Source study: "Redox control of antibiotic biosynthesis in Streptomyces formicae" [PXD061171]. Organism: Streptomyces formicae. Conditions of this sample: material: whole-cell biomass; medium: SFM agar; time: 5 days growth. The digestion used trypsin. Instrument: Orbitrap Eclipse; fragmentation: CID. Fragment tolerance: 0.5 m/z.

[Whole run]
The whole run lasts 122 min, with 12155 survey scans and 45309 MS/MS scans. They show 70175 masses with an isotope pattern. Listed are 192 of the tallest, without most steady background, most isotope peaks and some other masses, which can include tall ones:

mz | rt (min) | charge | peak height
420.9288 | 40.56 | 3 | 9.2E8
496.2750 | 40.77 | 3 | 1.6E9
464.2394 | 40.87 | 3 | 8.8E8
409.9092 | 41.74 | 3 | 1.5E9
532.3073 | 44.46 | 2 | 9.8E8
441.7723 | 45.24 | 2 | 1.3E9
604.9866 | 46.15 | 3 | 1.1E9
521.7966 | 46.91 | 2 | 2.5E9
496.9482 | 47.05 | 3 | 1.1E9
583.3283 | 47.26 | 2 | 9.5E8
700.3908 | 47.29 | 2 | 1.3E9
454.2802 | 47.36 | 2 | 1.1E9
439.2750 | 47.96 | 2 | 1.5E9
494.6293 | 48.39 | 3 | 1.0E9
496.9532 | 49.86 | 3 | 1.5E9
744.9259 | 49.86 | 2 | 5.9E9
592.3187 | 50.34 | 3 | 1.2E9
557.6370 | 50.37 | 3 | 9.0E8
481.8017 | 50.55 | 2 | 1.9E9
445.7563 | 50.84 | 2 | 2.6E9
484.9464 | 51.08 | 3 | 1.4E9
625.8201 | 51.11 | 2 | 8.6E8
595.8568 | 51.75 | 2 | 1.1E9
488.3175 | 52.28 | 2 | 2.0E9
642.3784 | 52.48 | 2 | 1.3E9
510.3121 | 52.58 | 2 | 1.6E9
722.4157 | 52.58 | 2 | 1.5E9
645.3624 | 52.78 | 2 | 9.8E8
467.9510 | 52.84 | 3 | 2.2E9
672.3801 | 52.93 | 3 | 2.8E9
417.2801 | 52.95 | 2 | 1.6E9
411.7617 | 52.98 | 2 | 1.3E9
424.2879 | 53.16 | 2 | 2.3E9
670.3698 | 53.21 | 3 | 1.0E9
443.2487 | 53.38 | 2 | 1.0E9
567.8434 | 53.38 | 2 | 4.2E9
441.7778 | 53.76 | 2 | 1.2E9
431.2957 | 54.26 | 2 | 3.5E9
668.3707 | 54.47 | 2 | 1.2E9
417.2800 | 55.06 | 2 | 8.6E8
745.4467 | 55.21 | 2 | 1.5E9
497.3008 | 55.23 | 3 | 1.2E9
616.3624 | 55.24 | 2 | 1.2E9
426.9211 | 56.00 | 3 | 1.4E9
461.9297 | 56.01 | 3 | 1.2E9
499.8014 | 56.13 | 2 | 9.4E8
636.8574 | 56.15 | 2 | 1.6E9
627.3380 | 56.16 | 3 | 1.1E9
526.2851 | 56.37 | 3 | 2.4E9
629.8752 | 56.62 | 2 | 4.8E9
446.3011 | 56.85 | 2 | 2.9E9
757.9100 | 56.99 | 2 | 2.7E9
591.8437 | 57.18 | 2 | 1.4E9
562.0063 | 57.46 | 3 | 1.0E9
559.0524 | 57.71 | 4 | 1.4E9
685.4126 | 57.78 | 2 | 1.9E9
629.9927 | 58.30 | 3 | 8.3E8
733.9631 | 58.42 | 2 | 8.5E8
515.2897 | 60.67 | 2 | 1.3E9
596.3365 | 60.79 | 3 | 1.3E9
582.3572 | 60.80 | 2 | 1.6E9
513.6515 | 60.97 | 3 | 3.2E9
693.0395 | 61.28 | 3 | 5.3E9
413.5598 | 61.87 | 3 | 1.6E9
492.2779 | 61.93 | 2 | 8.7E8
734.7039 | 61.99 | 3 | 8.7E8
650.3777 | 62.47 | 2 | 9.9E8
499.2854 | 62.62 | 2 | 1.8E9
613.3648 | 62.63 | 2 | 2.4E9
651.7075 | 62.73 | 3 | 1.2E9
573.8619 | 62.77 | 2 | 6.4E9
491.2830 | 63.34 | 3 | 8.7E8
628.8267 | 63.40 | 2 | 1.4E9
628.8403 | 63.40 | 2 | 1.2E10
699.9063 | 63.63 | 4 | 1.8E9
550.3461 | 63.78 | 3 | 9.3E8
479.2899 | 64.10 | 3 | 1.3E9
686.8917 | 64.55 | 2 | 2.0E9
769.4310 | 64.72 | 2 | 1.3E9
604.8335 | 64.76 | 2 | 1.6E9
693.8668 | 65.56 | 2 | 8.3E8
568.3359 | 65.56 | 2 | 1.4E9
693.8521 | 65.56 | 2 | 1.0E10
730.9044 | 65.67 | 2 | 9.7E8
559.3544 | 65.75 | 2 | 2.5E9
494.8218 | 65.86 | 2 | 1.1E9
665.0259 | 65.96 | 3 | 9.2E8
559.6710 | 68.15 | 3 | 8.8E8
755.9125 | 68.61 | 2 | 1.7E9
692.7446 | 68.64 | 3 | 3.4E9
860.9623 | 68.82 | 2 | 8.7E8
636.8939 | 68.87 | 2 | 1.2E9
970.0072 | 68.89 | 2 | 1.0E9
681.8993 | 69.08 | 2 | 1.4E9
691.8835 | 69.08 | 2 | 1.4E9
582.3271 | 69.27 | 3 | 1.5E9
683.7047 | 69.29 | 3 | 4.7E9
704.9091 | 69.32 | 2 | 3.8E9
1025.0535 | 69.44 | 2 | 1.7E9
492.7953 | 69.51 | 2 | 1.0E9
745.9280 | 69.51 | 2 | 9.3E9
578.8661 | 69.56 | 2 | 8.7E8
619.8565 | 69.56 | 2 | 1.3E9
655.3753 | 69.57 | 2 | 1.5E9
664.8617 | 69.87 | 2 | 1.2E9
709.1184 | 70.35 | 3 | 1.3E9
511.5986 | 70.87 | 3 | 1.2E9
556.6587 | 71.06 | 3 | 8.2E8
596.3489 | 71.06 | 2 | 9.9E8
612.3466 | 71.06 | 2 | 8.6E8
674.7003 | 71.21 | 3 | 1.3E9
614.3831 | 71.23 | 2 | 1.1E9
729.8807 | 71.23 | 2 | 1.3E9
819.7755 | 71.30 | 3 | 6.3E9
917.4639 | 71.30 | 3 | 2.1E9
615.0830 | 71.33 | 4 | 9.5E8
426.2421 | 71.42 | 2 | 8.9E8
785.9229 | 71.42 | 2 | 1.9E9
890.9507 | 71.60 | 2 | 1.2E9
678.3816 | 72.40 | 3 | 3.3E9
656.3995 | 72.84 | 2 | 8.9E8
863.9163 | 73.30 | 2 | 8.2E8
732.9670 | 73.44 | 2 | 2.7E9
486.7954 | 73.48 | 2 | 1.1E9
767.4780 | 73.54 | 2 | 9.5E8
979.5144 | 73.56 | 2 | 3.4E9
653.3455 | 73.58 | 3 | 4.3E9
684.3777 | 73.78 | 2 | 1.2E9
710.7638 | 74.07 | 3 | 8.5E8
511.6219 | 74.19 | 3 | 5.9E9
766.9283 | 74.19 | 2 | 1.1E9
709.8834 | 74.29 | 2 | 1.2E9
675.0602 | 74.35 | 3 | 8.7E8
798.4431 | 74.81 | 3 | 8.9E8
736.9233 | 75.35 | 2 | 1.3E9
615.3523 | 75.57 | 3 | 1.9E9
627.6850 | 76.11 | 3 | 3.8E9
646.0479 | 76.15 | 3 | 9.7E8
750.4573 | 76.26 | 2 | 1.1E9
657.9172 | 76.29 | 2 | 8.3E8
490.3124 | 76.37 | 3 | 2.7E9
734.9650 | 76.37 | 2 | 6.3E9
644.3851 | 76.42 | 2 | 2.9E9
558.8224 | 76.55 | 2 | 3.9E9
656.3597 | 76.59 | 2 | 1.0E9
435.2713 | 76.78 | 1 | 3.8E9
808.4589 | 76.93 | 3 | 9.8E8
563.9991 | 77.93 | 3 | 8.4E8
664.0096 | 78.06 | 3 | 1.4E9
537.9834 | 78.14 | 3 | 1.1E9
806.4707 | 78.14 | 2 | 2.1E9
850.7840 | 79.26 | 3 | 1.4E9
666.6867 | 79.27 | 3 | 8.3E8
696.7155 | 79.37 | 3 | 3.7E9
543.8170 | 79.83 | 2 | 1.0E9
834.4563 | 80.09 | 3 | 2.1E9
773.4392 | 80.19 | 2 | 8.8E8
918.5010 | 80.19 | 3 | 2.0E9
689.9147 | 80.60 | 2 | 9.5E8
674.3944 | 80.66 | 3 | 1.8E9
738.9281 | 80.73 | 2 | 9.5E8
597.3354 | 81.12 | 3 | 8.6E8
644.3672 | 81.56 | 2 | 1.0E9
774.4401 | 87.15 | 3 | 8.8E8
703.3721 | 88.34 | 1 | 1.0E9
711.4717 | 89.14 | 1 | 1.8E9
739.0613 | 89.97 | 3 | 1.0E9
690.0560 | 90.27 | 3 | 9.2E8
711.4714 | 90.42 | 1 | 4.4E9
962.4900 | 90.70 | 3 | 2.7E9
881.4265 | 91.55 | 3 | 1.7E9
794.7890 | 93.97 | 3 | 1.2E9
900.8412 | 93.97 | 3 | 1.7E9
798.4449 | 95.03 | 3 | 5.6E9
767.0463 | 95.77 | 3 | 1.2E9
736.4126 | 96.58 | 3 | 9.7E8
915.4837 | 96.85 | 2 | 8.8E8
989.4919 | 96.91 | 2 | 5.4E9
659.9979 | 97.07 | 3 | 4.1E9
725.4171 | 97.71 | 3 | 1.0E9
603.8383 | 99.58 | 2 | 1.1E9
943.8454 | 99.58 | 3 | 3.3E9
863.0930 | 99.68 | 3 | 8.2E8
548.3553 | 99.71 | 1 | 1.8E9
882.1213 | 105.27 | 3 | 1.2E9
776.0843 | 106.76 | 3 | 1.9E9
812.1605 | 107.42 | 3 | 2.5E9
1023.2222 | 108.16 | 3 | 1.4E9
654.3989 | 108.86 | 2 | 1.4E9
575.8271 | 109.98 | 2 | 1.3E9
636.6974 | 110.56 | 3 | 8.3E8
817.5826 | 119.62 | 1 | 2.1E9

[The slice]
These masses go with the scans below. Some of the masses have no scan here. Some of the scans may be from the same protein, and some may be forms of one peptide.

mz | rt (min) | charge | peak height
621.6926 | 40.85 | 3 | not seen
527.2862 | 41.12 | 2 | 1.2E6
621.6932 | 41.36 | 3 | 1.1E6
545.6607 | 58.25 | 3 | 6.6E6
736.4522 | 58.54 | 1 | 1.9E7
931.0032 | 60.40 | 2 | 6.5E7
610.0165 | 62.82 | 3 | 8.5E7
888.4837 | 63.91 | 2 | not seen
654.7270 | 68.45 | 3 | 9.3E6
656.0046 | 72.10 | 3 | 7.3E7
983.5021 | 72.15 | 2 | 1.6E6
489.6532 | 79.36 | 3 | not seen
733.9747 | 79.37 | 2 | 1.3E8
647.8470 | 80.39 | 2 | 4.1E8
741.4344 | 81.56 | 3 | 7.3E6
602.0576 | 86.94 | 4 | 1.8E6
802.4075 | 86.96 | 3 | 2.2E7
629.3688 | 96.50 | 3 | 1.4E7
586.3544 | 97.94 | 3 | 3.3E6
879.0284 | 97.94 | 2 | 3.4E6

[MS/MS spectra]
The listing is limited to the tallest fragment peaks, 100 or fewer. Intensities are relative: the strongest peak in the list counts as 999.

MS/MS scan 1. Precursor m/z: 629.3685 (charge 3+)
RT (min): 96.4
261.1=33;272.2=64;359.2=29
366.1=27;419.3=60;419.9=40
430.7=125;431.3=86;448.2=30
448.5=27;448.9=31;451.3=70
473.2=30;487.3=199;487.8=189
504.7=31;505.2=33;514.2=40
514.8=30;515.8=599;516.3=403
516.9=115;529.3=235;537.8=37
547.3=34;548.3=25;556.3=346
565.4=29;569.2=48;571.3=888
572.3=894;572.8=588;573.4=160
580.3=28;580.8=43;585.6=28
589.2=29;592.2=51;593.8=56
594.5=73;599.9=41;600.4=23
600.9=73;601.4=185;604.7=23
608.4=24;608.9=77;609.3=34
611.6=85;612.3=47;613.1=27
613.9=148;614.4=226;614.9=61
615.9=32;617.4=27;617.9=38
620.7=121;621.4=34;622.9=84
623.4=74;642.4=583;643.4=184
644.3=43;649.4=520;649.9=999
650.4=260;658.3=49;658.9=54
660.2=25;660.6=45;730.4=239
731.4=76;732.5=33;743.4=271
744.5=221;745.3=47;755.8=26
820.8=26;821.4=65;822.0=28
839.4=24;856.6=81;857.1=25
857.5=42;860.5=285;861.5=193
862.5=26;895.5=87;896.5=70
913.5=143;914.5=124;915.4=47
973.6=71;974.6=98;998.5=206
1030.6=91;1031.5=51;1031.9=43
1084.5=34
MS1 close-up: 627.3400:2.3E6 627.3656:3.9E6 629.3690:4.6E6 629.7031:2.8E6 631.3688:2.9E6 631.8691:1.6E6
Match: (+304.21)-EILAEIGLTAPDIAR
Estimated probability: 0.99
Protein: 1-deoxy-D-xylulose-5-phosphate synthase (dxs, A0A291QIA1)
Ions assigned:
m/z 359.2: y(3)
m/z 487.3: b(6) 2+
m/z 515.8: b(7) 2+
m/z 529.3: b(2)-H2O
m/z 547.3: b(2)
m/z 571.3: y(5)
m/z 572.3: b(8) 2+
m/z 613.9: y(12) 2+ or b(9)-H2O 2+
m/z 622.9: b(9) 2+
m/z 642.4: y(6)
m/z 643.4: y(6) iso1
m/z 649.4: b(10)-H2O 2+
m/z 743.4: y(7)
m/z 856.6: y(8) or b(14) 2+
m/z 860.5: b(5)
m/z 861.5: b(5) iso1
m/z 895.5: y(9)-H2O
m/z 913.5: y(9)
m/z 973.6: b(6)
m/z 1030.6: b(7)
m/z 1031.5: b(7) iso1

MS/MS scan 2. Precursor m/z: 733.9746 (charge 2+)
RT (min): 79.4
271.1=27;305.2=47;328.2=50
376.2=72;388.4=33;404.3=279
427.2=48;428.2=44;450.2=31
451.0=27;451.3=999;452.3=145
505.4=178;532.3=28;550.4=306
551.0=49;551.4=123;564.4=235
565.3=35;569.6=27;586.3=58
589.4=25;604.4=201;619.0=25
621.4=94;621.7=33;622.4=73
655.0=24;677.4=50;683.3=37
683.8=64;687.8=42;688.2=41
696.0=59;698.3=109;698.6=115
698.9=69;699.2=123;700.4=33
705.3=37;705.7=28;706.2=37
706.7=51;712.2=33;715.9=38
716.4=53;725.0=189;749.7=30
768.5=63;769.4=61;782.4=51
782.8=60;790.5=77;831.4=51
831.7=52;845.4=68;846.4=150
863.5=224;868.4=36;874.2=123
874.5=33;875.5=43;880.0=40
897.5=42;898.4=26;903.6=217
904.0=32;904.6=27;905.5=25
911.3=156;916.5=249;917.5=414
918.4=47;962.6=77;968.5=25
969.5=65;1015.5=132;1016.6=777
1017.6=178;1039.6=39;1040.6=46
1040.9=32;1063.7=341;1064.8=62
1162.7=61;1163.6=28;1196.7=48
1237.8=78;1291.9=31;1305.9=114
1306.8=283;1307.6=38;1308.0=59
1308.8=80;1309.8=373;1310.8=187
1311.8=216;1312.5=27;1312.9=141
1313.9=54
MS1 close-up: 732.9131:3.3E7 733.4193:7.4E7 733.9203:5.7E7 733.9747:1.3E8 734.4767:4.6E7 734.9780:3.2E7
Match: (+304.21)-VTVEGLIK(+304.21)
Estimated probability: 0.99
Protein: DNA polymerase I (polA, A0A291Q672)
Ions assigned:
m/z 404.3: b(1)
m/z 451.3: y(1)
m/z 452.3: y(1) iso1
m/z 505.4: b(2)
m/z 564.4: y(2)
m/z 565.3: y(2) iso1
m/z 604.4: b(3)
m/z 677.4: y(3)
m/z 725.0: prec-H2O 2+
m/z 790.5: b(5)
m/z 863.5: y(5)
m/z 903.6: b(6)
m/z 962.6: y(6)
m/z 1016.6: b(7)
m/z 1017.6: b(7) iso1
m/z 1063.7: y(7)
m/z 1064.8: y(7) iso1

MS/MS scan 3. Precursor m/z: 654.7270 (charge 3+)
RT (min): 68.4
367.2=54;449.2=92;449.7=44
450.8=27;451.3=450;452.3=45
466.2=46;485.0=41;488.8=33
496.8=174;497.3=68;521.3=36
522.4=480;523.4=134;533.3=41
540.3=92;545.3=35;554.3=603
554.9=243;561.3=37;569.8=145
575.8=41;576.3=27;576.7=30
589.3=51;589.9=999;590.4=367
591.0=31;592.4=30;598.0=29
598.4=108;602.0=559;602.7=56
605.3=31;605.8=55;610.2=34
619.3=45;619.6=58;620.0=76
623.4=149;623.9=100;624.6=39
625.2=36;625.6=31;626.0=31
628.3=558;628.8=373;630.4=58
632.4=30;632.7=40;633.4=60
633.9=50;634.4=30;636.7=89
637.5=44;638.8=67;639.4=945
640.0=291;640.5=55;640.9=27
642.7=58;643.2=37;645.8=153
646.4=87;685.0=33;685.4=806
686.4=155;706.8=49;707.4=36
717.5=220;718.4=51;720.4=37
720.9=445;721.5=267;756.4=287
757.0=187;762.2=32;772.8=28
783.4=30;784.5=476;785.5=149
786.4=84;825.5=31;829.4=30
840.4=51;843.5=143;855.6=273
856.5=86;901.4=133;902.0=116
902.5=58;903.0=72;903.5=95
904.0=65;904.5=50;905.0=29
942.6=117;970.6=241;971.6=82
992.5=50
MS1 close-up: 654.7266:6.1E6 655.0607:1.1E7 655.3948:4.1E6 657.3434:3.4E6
Match: (+304.21)-LEVAPGVHAVYAK(+304.21)
Estimated probability: 0.99
Protein: Preprotein translocase subunit YajC (KY5_1301c, A0A291Q3N5)
Ions assigned:
m/z 451.3: y(1)
m/z 452.3: y(1) iso1
m/z 496.8: y(6) 2+
m/z 522.4: y(2)
m/z 523.4: y(2) iso1
m/z 554.3: b(8) 2+
m/z 589.9: b(9) 2+
m/z 623.4: y(9) 2+
m/z 639.4: b(10) 2+
m/z 646.4: b(3)
m/z 685.4: y(3)
m/z 686.4: y(3) iso1
m/z 717.5: b(4)
m/z 718.4: b(4) iso1
m/z 720.9: b(11) 2+
m/z 756.4: b(12) 2+
m/z 784.5: y(4)
m/z 785.5: y(4) iso1
m/z 855.6: y(5)
m/z 856.5: y(5) iso1
m/z 970.6: b(7)
m/z 971.6: b(7) iso1

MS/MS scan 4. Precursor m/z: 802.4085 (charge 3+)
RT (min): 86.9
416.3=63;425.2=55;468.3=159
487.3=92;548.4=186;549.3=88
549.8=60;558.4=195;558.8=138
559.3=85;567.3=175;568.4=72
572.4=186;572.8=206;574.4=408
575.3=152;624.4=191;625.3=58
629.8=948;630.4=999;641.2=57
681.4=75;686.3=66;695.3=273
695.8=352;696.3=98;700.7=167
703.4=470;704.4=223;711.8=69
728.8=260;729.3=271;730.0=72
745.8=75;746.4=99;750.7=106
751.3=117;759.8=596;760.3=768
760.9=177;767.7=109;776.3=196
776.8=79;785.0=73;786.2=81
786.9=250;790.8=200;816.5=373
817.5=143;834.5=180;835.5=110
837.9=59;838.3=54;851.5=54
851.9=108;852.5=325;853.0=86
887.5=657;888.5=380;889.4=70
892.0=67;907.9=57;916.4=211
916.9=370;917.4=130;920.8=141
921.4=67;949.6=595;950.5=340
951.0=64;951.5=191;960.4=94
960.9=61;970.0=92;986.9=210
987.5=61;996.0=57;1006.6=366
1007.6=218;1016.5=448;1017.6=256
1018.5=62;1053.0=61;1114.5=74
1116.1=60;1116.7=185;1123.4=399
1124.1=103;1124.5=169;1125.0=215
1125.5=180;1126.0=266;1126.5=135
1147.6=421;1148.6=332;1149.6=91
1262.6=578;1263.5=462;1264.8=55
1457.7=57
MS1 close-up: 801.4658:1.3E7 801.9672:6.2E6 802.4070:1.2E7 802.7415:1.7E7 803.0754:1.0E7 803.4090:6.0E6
Match: (+304.21)-YVGPIDGHDMEALESALQR
Estimated probability: 0.99
Protein: 1-deoxy-D-xylulose-5-phosphate synthase (dxs, A0A291QIA1)
Ions assigned:
m/z 416.3: y(3)
m/z 468.3: b(1)
m/z 487.3: y(4)
m/z 567.3: b(2)
m/z 568.4: b(2) iso1
m/z 572.4: b(8) 2+
m/z 574.4: y(5)
m/z 575.3: y(5) iso1
m/z 624.4: b(3)
m/z 625.3: b(3) iso1
m/z 629.8: b(9) 2+
m/z 695.3: b(10) 2+
m/z 703.4: y(6)
m/z 704.4: y(6) iso1
m/z 729.3: y(13) 2+
m/z 760.3: b(11) 2+
m/z 816.5: y(7)
m/z 817.5: y(7) iso1
m/z 834.5: b(5)
m/z 835.5: b(5) iso1
m/z 851.9: b(13) 2+
m/z 887.5: y(8)
m/z 888.5: y(8) iso1
m/z 916.9: b(14) 2+
m/z 949.6: b(6)
m/z 950.5: b(6) iso1
m/z 951.0: b(15)-H2O 2+
m/z 1006.6: b(7)
m/z 1007.6: b(7) iso1
m/z 1016.5: y(9)
m/z 1017.6: y(9) iso1
m/z 1116.1: b(18) 2+
m/z 1147.6: y(10)
m/z 1148.6: y(10) iso1
m/z 1262.6: y(11)
m/z 1263.5: y(11) iso1

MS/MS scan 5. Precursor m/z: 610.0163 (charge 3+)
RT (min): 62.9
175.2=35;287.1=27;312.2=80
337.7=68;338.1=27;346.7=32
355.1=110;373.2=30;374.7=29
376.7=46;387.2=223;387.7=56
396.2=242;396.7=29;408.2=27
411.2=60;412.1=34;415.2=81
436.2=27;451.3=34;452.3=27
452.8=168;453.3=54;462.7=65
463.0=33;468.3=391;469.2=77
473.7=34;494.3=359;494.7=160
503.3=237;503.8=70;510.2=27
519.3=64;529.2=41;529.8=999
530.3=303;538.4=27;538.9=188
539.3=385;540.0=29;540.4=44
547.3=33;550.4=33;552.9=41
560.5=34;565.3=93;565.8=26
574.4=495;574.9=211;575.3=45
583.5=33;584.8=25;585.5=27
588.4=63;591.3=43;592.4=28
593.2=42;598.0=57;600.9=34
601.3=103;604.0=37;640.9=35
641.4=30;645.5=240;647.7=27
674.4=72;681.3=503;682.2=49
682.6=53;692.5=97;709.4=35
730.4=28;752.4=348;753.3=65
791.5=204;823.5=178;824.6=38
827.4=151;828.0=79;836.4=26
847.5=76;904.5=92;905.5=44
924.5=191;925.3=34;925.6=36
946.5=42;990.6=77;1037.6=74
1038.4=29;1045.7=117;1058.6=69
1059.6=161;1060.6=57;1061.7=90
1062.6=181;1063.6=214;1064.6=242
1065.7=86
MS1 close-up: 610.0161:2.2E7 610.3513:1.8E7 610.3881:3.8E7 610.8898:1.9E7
Match: (+304.21)-GTQTVLTAAAAAGVHR
Estimated probability: 0.99
Protein: SDR family oxidoreductase (J4032_06405, A0ABY3WKA4)
Ions assigned:
m/z 175.2: y(1)
m/z 312.2: y(2)
m/z 396.2: b(5) 2+
m/z 411.2: y(3)
m/z 452.8: b(6) 2+
m/z 468.3: y(4)
m/z 469.2: y(4) iso1
m/z 503.3: b(7) 2+
m/z 519.3: y(11) 2+
m/z 529.8: b(8)-H2O 2+
m/z 538.9: b(8) 2+
m/z 539.3: y(5)
m/z 565.3: b(9)-H2O 2+
m/z 574.4: b(9) 2+
m/z 591.3: b(3)
m/z 601.3: b(10)-H2O 2+ or b(10)-NH3 2+
m/z 645.5: b(11) 2+
m/z 681.3: y(7)
m/z 682.2: y(7) iso1
m/z 692.5: b(4)
m/z 752.4: y(8)
m/z 753.3: y(8) iso1
m/z 791.5: b(5)
m/z 823.5: y(9)
m/z 824.6: y(9) iso1
m/z 827.4: b(15) 2+
m/z 904.5: b(6)
m/z 905.5: b(6) iso1
m/z 924.5: y(10)
m/z 1037.6: y(11)
m/z 1038.4: y(11) iso1
m/z 1058.6: b(8)-H2O
m/z 1059.6: b(8)-NH3
m/z 1060.6: b(8)-NH3 iso1

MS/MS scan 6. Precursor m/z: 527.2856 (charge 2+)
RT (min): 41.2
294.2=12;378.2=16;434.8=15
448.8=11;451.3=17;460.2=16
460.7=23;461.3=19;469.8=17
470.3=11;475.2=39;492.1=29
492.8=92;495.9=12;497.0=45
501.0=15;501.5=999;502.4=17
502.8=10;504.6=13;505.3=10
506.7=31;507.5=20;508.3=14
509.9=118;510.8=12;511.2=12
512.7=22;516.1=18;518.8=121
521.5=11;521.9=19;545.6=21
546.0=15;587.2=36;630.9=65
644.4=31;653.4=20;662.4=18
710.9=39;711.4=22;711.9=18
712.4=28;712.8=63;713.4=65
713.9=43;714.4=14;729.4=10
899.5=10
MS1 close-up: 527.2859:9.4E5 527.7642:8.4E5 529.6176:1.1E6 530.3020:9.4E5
Match: unknown

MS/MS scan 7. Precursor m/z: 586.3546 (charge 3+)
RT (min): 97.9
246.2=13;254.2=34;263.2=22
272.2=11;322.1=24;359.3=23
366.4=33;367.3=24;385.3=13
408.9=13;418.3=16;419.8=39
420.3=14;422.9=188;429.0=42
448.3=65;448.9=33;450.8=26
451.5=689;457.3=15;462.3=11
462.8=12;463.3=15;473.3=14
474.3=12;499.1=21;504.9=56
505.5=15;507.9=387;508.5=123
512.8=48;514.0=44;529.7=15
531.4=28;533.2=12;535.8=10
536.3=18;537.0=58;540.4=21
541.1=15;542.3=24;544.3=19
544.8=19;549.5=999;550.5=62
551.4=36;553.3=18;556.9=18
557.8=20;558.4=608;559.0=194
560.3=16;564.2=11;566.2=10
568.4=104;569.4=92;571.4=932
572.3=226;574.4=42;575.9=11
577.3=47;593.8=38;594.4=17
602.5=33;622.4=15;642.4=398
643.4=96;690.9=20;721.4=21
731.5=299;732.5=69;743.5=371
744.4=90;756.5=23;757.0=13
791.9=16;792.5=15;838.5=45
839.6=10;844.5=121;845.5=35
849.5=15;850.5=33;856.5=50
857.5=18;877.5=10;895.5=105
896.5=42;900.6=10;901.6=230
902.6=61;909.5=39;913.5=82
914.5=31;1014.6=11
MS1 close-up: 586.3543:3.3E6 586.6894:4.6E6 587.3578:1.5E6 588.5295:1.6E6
Against scan 1, this peptide measures about 129.04 Da lighter. The peaks in common include that scan's y(3), y(5), y(6), y(7) and y(9). Moved by the same mass, divided by the ion's charge: that scan's b(5) to 731.5 (b(4) here), b(6) to 844.5 (b(5) here), b(6) 2+ to 422.9 (b(5) 2+ here), b(7) to 901.6 (b(6) here), b(7) 2+ to 451.5 (b(6) 2+ here).
Match: (+304.21)-ILAEIGLTAPDIAR
Estimated probability: 0.99
Protein: 1-deoxy-D-xylulose-5-phosphate synthase (dxs, A0A291QIA1)
Ions assigned:
m/z 359.3: y(3)
m/z 422.9: b(5) 2+
m/z 429.0: y(8) 2+
m/z 451.5: b(6) 2+
m/z 507.9: b(7) 2+
m/z 531.4: b(2)
m/z 549.5: b(8)-H2O 2+
m/z 558.4: b(8) 2+
m/z 571.4: y(5)
m/z 572.3: y(5) iso1
m/z 574.4: a(3)
m/z 602.5: b(3)
m/z 642.4: y(6)
m/z 643.4: y(6) iso1
m/z 731.5: b(4)
m/z 732.5: b(4) iso1
m/z 743.5: y(7)
m/z 744.4: y(7) iso1
m/z 756.5: b(12) 2+
m/z 838.5: y(8)-H2O
m/z 839.6: y(8)-H2O iso1
m/z 844.5: b(5)
m/z 845.5: b(5) iso1
m/z 856.5: y(8)
m/z 857.5: y(8) iso1
m/z 895.5: y(9)-H2O
m/z 901.6: b(6)
m/z 902.6: b(6) iso1
m/z 913.5: y(9)
m/z 914.5: y(9) iso1

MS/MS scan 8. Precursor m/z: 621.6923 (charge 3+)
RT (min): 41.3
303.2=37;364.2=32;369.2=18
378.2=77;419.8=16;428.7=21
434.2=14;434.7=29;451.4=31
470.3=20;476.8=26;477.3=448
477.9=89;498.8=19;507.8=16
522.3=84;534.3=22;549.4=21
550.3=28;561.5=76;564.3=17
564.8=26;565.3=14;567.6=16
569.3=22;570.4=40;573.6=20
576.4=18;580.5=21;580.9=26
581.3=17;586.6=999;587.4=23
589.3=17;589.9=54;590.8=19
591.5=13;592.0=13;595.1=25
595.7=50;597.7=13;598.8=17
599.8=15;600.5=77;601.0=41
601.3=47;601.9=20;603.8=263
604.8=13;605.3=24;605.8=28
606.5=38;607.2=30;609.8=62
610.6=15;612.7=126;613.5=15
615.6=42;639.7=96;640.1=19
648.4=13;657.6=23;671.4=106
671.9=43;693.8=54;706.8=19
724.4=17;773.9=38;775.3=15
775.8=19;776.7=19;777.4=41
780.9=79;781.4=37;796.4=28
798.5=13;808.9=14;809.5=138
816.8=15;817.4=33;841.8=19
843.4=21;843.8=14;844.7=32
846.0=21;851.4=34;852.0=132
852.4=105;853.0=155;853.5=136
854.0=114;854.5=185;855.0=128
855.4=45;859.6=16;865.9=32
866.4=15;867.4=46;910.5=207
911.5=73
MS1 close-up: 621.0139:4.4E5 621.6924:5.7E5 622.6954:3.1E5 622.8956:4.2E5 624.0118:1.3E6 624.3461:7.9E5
Match: (+304.21)-K(+304.21)TDGESDAK(+304.21)
Estimated probability: 0.99
Protein: Preprotein translocase subunit YajC (KY5_1301c, A0A291Q3N5)
Ions assigned:
m/z 451.4: y(1)
m/z 477.3: b(3) 2+
m/z 522.3: y(2)
m/z 671.4: b(7) 2+
m/z 853.5: y(5)
m/z 910.5: y(6)
m/z 911.5: y(6) iso1

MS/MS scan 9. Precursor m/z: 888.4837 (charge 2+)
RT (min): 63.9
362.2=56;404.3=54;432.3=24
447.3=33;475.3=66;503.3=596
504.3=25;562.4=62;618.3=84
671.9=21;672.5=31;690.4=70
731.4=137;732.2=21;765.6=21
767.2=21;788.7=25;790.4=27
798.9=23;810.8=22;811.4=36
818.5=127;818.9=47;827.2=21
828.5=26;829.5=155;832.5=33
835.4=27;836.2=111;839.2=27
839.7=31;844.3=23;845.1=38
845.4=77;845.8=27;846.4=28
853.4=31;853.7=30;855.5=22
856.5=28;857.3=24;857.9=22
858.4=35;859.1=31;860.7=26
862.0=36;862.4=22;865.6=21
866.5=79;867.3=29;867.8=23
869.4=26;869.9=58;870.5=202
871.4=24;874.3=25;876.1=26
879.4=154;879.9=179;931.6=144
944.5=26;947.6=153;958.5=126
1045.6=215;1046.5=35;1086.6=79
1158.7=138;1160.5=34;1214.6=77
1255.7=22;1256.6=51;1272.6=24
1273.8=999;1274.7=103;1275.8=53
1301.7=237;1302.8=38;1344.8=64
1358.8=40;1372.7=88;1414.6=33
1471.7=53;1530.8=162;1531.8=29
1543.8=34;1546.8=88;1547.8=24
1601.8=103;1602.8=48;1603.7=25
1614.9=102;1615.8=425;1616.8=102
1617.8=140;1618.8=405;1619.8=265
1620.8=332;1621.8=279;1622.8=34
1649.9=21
Match: (+304.21)-GLSQQLNIDAGEAR
Estimated probability: 0.99
Protein: DNA polymerase I (polA, A0A291Q672)
Ions assigned:
m/z 362.2: b(1)
m/z 432.3: y(4)
m/z 447.3: a(2)
m/z 475.3: b(2)
m/z 503.3: y(5)
m/z 504.3: y(5) iso1
m/z 562.4: b(3)
m/z 618.3: y(6)
m/z 672.5: b(4)-H2O
m/z 690.4: b(4)
m/z 731.4: y(7)
m/z 732.2: y(7) iso1
m/z 790.4: a(5)
m/z 818.5: b(5)
m/z 845.4: y(8)
m/z 879.4: prec-H2O 2+
m/z 931.6: b(6)
m/z 958.5: y(9)
m/z 1045.6: b(7)
m/z 1046.5: b(7) iso1
m/z 1086.6: y(10)
m/z 1158.7: b(8)
m/z 1214.6: y(11)
m/z 1255.7: b(9)-H2O
m/z 1256.6: b(9)-NH3
m/z 1273.8: b(9)
m/z 1274.7: b(9) iso1
m/z 1301.7: y(12)
m/z 1302.8: y(12) iso1
m/z 1344.8: b(10)
m/z 1530.8: b(12)
m/z 1531.8: b(12) iso1
m/z 1601.8: b(13)
m/z 1602.8: b(13) iso1

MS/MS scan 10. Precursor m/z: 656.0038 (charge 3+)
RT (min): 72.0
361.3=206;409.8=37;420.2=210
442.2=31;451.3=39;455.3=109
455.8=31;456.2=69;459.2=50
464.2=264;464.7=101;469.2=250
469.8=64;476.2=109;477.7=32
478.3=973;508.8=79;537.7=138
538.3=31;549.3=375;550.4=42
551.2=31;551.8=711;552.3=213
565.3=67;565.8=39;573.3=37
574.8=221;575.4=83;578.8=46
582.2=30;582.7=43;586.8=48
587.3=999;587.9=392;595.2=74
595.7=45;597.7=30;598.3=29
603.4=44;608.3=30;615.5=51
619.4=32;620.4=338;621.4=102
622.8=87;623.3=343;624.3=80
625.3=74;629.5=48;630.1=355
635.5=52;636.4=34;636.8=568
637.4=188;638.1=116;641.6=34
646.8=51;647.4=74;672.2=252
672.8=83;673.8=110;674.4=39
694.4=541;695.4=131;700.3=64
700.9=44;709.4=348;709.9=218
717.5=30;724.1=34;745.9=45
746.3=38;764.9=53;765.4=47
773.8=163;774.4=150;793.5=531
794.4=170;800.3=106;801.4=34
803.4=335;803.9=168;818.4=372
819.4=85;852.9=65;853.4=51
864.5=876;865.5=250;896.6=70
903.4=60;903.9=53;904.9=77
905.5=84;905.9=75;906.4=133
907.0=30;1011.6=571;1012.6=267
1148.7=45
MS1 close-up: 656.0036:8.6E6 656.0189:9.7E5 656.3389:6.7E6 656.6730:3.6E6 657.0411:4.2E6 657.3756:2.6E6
Match: (+304.21)-DEAPTHFAVAFDVSR
Estimated probability: 0.99
Protein: DNA polymerase I (polA, A0A291Q672)
Ions assigned:
m/z 361.3: y(3)
m/z 420.2: b(1)
m/z 476.2: y(4)
m/z 478.3: b(6) 2+
m/z 549.3: b(2)
m/z 550.4: b(2) iso1
m/z 551.8: b(7) 2+
m/z 574.8: y(10) 2+
m/z 587.3: b(8) 2+
m/z 620.4: b(3)
m/z 621.4: b(3) iso1
m/z 623.3: y(5)
m/z 624.3: y(5) iso1
m/z 636.8: b(9) 2+
m/z 672.8: b(10) 2+
m/z 673.8: y(12) 2+
m/z 694.4: y(6)
m/z 695.4: y(6) iso1
m/z 709.4: y(13) 2+
m/z 717.5: b(4)
m/z 745.9: b(11) 2+
m/z 773.8: y(14) 2+
m/z 793.5: y(7)
m/z 794.4: y(7) iso1
m/z 800.3: b(5)-H2O
m/z 801.4: b(5)-H2O iso1
m/z 803.4: b(12) 2+
m/z 818.4: b(5)
m/z 819.4: b(5) iso1
m/z 864.5: y(8)
m/z 865.5: y(8) iso1
m/z 896.6: b(14) 2+
m/z 1011.6: y(9)
m/z 1012.6: y(9) iso1
m/z 1148.7: y(10)

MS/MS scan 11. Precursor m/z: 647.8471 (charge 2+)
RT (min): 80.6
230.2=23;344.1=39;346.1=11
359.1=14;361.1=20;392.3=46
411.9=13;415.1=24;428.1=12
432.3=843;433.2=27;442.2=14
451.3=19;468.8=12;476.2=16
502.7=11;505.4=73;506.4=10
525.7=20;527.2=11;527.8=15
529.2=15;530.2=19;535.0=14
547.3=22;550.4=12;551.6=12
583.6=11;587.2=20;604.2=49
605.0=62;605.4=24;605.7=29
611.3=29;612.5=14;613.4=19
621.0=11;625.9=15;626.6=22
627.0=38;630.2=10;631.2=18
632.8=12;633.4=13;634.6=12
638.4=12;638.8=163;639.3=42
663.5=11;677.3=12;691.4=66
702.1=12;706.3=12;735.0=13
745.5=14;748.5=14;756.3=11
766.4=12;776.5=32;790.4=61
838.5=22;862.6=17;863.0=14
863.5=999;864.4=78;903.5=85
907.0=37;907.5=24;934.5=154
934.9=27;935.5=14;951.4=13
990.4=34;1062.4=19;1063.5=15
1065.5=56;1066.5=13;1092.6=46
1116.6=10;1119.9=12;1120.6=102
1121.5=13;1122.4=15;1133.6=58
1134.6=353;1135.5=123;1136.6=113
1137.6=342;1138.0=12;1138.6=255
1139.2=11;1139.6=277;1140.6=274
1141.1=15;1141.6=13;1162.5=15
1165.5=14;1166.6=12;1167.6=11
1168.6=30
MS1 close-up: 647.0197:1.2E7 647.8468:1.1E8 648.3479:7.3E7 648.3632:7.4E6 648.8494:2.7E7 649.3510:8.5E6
Match: (+304.21)-SLWGDAWR
Estimated probability: 0.99
Protein: Oligopeptide transport system permease protein OppC (KY5_5213, A0A291QEU6)
Ions assigned:
m/z 392.3: b(1)
m/z 415.1: y(3)-NH3
m/z 432.3: y(3)
m/z 433.2: y(3) iso1
m/z 505.4: b(2)
m/z 506.4: b(2) iso1
m/z 547.3: y(4)
m/z 587.2: y(5)-NH3
m/z 604.2: y(5)
m/z 638.8: prec-H2O 2+
m/z 691.4: b(3)
m/z 790.4: y(6)
m/z 863.5: b(5)
m/z 864.4: b(5) iso1
m/z 903.5: y(7)
m/z 934.5: b(6)
m/z 1092.6: a(7)
m/z 1120.6: b(7)
m/z 1121.5: b(7) iso1

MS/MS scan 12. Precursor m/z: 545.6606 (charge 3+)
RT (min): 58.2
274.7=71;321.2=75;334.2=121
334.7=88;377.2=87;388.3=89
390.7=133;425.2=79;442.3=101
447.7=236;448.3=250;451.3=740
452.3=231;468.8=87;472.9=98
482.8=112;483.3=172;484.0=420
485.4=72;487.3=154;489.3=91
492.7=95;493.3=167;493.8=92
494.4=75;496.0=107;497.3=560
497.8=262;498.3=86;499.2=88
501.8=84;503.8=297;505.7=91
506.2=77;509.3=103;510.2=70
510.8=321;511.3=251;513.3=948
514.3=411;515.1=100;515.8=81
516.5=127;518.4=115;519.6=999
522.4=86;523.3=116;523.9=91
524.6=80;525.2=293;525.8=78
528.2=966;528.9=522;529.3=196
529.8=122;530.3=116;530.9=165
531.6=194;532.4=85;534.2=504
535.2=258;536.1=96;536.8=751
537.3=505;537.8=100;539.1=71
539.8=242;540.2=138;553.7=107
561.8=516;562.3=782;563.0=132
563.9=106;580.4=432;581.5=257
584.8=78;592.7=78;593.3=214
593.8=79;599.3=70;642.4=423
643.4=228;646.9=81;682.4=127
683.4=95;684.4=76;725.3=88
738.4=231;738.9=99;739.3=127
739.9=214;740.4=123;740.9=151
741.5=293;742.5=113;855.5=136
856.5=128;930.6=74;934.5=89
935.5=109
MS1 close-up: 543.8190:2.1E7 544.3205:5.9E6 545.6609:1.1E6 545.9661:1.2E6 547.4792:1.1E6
Match: (+304.21)-AHPGLNVTVVRPA
Estimated probability: 0.99
Protein: SDR family oxidoreductase (J4032_06405, A0ABY3WKA4)
Ions assigned:
m/z 425.2: y(4)-NH3
m/z 442.3: y(4)
m/z 484.0: b(11) 3+
m/z 497.3: b(7) 2+
m/z 513.3: b(2) or y(10) 2+
m/z 562.3: y(11) 2+
m/z 642.4: y(6)
m/z 643.4: y(6) iso1
m/z 646.9: b(10) 2+
m/z 741.5: y(7)
m/z 742.5: y(7) iso1
m/z 855.5: y(8)

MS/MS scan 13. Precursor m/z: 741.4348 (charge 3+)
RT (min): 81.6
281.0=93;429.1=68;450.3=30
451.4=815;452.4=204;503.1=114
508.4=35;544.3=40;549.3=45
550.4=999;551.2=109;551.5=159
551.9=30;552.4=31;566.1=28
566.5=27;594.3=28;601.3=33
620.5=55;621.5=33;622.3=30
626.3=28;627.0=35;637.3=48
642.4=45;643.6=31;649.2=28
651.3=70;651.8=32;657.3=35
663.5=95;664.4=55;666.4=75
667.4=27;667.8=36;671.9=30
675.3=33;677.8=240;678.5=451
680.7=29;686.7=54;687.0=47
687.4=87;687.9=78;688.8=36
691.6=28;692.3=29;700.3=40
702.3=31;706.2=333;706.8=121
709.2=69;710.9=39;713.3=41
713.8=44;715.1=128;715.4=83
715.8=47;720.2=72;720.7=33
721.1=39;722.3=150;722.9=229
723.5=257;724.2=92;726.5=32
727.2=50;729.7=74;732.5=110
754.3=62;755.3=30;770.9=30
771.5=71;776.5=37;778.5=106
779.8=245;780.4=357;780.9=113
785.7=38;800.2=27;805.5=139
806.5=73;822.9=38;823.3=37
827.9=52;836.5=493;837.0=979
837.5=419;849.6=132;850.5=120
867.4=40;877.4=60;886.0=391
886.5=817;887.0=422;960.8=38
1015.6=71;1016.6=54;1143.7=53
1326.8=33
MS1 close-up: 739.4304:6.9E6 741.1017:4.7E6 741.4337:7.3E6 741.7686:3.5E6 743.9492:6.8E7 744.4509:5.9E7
Match: (+304.21)-MALNAPIQGTAADIVK(+304.21) with an M+1 precursor
Estimated probability: 0.98
Protein: DNA polymerase I (polA, A0A291Q672)
Ions assigned:
m/z 451.4: y(1)
m/z 452.4: y(1) iso1
m/z 550.4: y(2)
m/z 620.5: b(3)
m/z 663.5: y(3)
m/z 677.8: b(11)-H2O 2+
m/z 687.4: b(11) 2+
m/z 722.9: b(12) 2+
m/z 778.5: y(4)
m/z 780.4: b(13) 2+
m/z 805.5: b(5)
m/z 806.5: b(5) iso1
m/z 836.5: b(14) 2+
m/z 849.6: y(5)
m/z 886.5: b(15) 2+
m/z 1015.6: b(7)
m/z 1016.6: b(7) iso1
m/z 1143.7: b(8)

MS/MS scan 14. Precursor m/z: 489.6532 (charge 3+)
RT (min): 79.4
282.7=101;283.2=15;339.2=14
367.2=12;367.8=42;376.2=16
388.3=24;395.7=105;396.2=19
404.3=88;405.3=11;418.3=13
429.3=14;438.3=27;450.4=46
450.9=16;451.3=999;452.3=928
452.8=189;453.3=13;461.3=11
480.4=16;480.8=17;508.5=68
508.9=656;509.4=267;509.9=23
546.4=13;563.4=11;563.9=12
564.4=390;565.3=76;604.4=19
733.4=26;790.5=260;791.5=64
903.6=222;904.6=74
The same neutral mass as scan 2, in a different charge state and at about the same time. Shared peaks include scan 2's b(1), b(5), b(6), y(1) and y(2).
Match: (+304.21)-VTVEGLIK(+304.21)
Estimated probability: 0.99
Protein: DNA polymerase I (polA, A0A291Q672)
Ions assigned:
m/z 282.7: y(2) 2+
m/z 395.7: b(5) 2+
m/z 404.3: b(1)
m/z 405.3: b(1) iso1
m/z 451.3: y(1)
m/z 508.9: b(7) 2+
m/z 564.4: y(2)
m/z 565.3: y(2) iso1
m/z 733.4: b(4)
m/z 790.5: b(5)
m/z 791.5: b(5) iso1
m/z 903.6: b(6)
m/z 904.6: b(6) iso1

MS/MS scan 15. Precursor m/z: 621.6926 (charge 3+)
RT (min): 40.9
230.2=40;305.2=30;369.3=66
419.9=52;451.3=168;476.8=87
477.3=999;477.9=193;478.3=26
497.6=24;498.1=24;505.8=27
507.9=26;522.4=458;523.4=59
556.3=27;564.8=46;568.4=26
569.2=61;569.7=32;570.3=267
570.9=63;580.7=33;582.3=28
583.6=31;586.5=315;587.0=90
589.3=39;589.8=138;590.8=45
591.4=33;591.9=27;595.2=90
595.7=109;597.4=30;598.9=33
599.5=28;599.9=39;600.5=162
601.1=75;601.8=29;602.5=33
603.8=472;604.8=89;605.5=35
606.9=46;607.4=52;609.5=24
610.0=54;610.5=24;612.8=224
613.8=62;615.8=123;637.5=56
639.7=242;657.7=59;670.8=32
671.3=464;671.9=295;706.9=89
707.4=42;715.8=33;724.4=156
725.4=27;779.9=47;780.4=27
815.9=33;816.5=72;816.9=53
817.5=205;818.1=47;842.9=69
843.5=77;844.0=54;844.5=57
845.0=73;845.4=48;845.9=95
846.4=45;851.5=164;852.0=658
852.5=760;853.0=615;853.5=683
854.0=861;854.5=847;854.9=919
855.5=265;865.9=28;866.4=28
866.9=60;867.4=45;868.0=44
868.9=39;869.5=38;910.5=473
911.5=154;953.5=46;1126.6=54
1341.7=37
Same precursor as scan 8 and at about the same time. The peaks in common include that scan's b(3) 2+, b(7) 2+, y(1), y(2) and y(6).
Match: (+304.21)-K(+304.21)TDGESDAK(+304.21)
Estimated probability: 0.99
Protein: Preprotein translocase subunit YajC (KY5_1301c, A0A291Q3N5)
Ions assigned:
m/z 419.9: b(2) 2+
m/z 451.3: y(1)
m/z 477.3: b(3) 2+
m/z 505.8: b(4) 2+
m/z 522.4: y(2)
m/z 523.4: y(2) iso1
m/z 570.3: b(5) 2+
m/z 615.8: prec-H2O 3+
m/z 637.5: y(3)
m/z 671.3: b(7) 2+
m/z 706.9: b(8) 2+
m/z 724.4: y(4)
m/z 725.4: y(4) iso1
m/z 910.5: y(6)
m/z 911.5: y(6) iso1
m/z 953.5: b(3)
m/z 1126.6: y(8)
m/z 1341.7: b(7)

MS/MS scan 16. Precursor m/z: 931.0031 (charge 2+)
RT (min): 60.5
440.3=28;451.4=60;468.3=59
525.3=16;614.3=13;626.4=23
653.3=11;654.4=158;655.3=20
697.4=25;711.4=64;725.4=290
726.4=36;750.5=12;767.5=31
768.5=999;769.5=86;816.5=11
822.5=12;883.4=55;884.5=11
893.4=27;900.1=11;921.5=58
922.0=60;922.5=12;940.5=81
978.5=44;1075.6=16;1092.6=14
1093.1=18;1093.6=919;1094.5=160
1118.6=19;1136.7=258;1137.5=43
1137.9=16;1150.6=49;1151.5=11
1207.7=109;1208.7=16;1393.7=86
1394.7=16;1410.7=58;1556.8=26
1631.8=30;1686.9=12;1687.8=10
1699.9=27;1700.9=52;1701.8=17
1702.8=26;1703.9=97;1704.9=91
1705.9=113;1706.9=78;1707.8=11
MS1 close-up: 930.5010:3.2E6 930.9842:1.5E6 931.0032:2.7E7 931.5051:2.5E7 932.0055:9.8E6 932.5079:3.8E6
Match: (+304.21)-YRERSPIEHVDR
Estimated probability: 0.35
Protein: S9 family peptidase (J4032_13460, A0ABY3WIJ6), if the peptide is right
Ions assigned:
m/z 440.3: a(1)
m/z 468.3: b(1)
m/z 697.4: y(11) 2+
m/z 725.4: a(3)
m/z 768.5: y(6)
m/z 769.5: y(6) iso1
m/z 922.0: prec-H2O 2+
m/z 978.5: b(5)-H2O
m/z 1093.6: b(6)
m/z 1094.5: b(6) iso1
m/z 1393.7: y(11)
m/z 1394.7: y(11) iso1
m/z 1686.9: b(11)
m/z 1687.8: b(11) iso1

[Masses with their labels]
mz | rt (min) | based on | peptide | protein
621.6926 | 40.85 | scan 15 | (+304.21)-K(+304.21)TDGESDAK(+304.21) | Preprotein translocase subunit YajC (A0A291Q3N5)
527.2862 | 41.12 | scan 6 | unknown | -
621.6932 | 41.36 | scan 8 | (+304.21)-K(+304.21)TDGESDAK(+304.21) | Preprotein translocase subunit YajC (A0A291Q3N5)
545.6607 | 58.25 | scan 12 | (+304.21)-AHPGLNVTVVRPA | SDR family oxidoreductase (A0ABY3WKA4)
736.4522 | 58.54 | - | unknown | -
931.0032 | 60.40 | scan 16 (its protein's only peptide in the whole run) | (+304.21)-YRERSPIEHVDR (only a guess) | S9 family peptidase (A0ABY3WIJ6), if the peptide is right (rests on one peptide)
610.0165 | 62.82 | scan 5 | (+304.21)-GTQTVLTAAAAAGVHR | SDR family oxidoreductase (A0ABY3WKA4)
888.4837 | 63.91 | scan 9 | (+304.21)-GLSQQLNIDAGEAR | polA
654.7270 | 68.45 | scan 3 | (+304.21)-LEVAPGVHAVYAK(+304.21) | Preprotein translocase subunit YajC (A0A291Q3N5)
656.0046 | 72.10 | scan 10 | (+304.21)-DEAPTHFAVAFDVSR | polA
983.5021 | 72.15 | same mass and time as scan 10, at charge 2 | (+304.21)-DEAPTHFAVAFDVSR | polA
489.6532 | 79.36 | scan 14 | (+304.21)-VTVEGLIK(+304.21) | polA
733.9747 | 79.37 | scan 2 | (+304.21)-VTVEGLIK(+304.21) | polA
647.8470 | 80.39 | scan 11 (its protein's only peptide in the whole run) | (+304.21)-SLWGDAWR | Oligopeptide transport system permease protein OppC (A0A291QEU6) (rests on one peptide)
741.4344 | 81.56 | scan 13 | (+304.21)-MALNAPIQGTAADIVK(+304.21) with an M+1 precursor | polA
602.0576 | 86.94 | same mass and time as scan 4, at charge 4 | (+304.21)-YVGPIDGHDMEALESALQR | dxs
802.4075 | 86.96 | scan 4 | (+304.21)-YVGPIDGHDMEALESALQR | dxs
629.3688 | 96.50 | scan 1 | (+304.21)-EILAEIGLTAPDIAR | dxs
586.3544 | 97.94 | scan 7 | (+304.21)-ILAEIGLTAPDIAR | dxs
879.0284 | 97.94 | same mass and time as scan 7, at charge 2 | (+304.21)-ILAEIGLTAPDIAR | dxs

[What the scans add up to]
- Scans 1, 4 and 7: 3 peptides of 1-deoxy-D-xylulose-5-phosphate synthase (dxs, A0A291QIA1). These scans cover residues 247-265 and 600-614 of its 643 residues.
- Scans 2, 9, 10, 13 and 14: 4 peptides of DNA polymerase I (polA, A0A291Q672). These scans cover residues 69-83, 623-630, 756-769 and 826-841 of its 913 residues.
- Scans 3, 8 and 15: 2 peptides of Preprotein translocase subunit YajC (KY5_1301c, A0A291Q3N5). These scans cover residues 63-75 and 145-153 of its 153 residues.
- Scans 5 and 12: 2 peptides of SDR family oxidoreductase (J4032_06405, A0ABY3WKA4). These scans cover residues 117-132 and 183-195 of its 378 residues.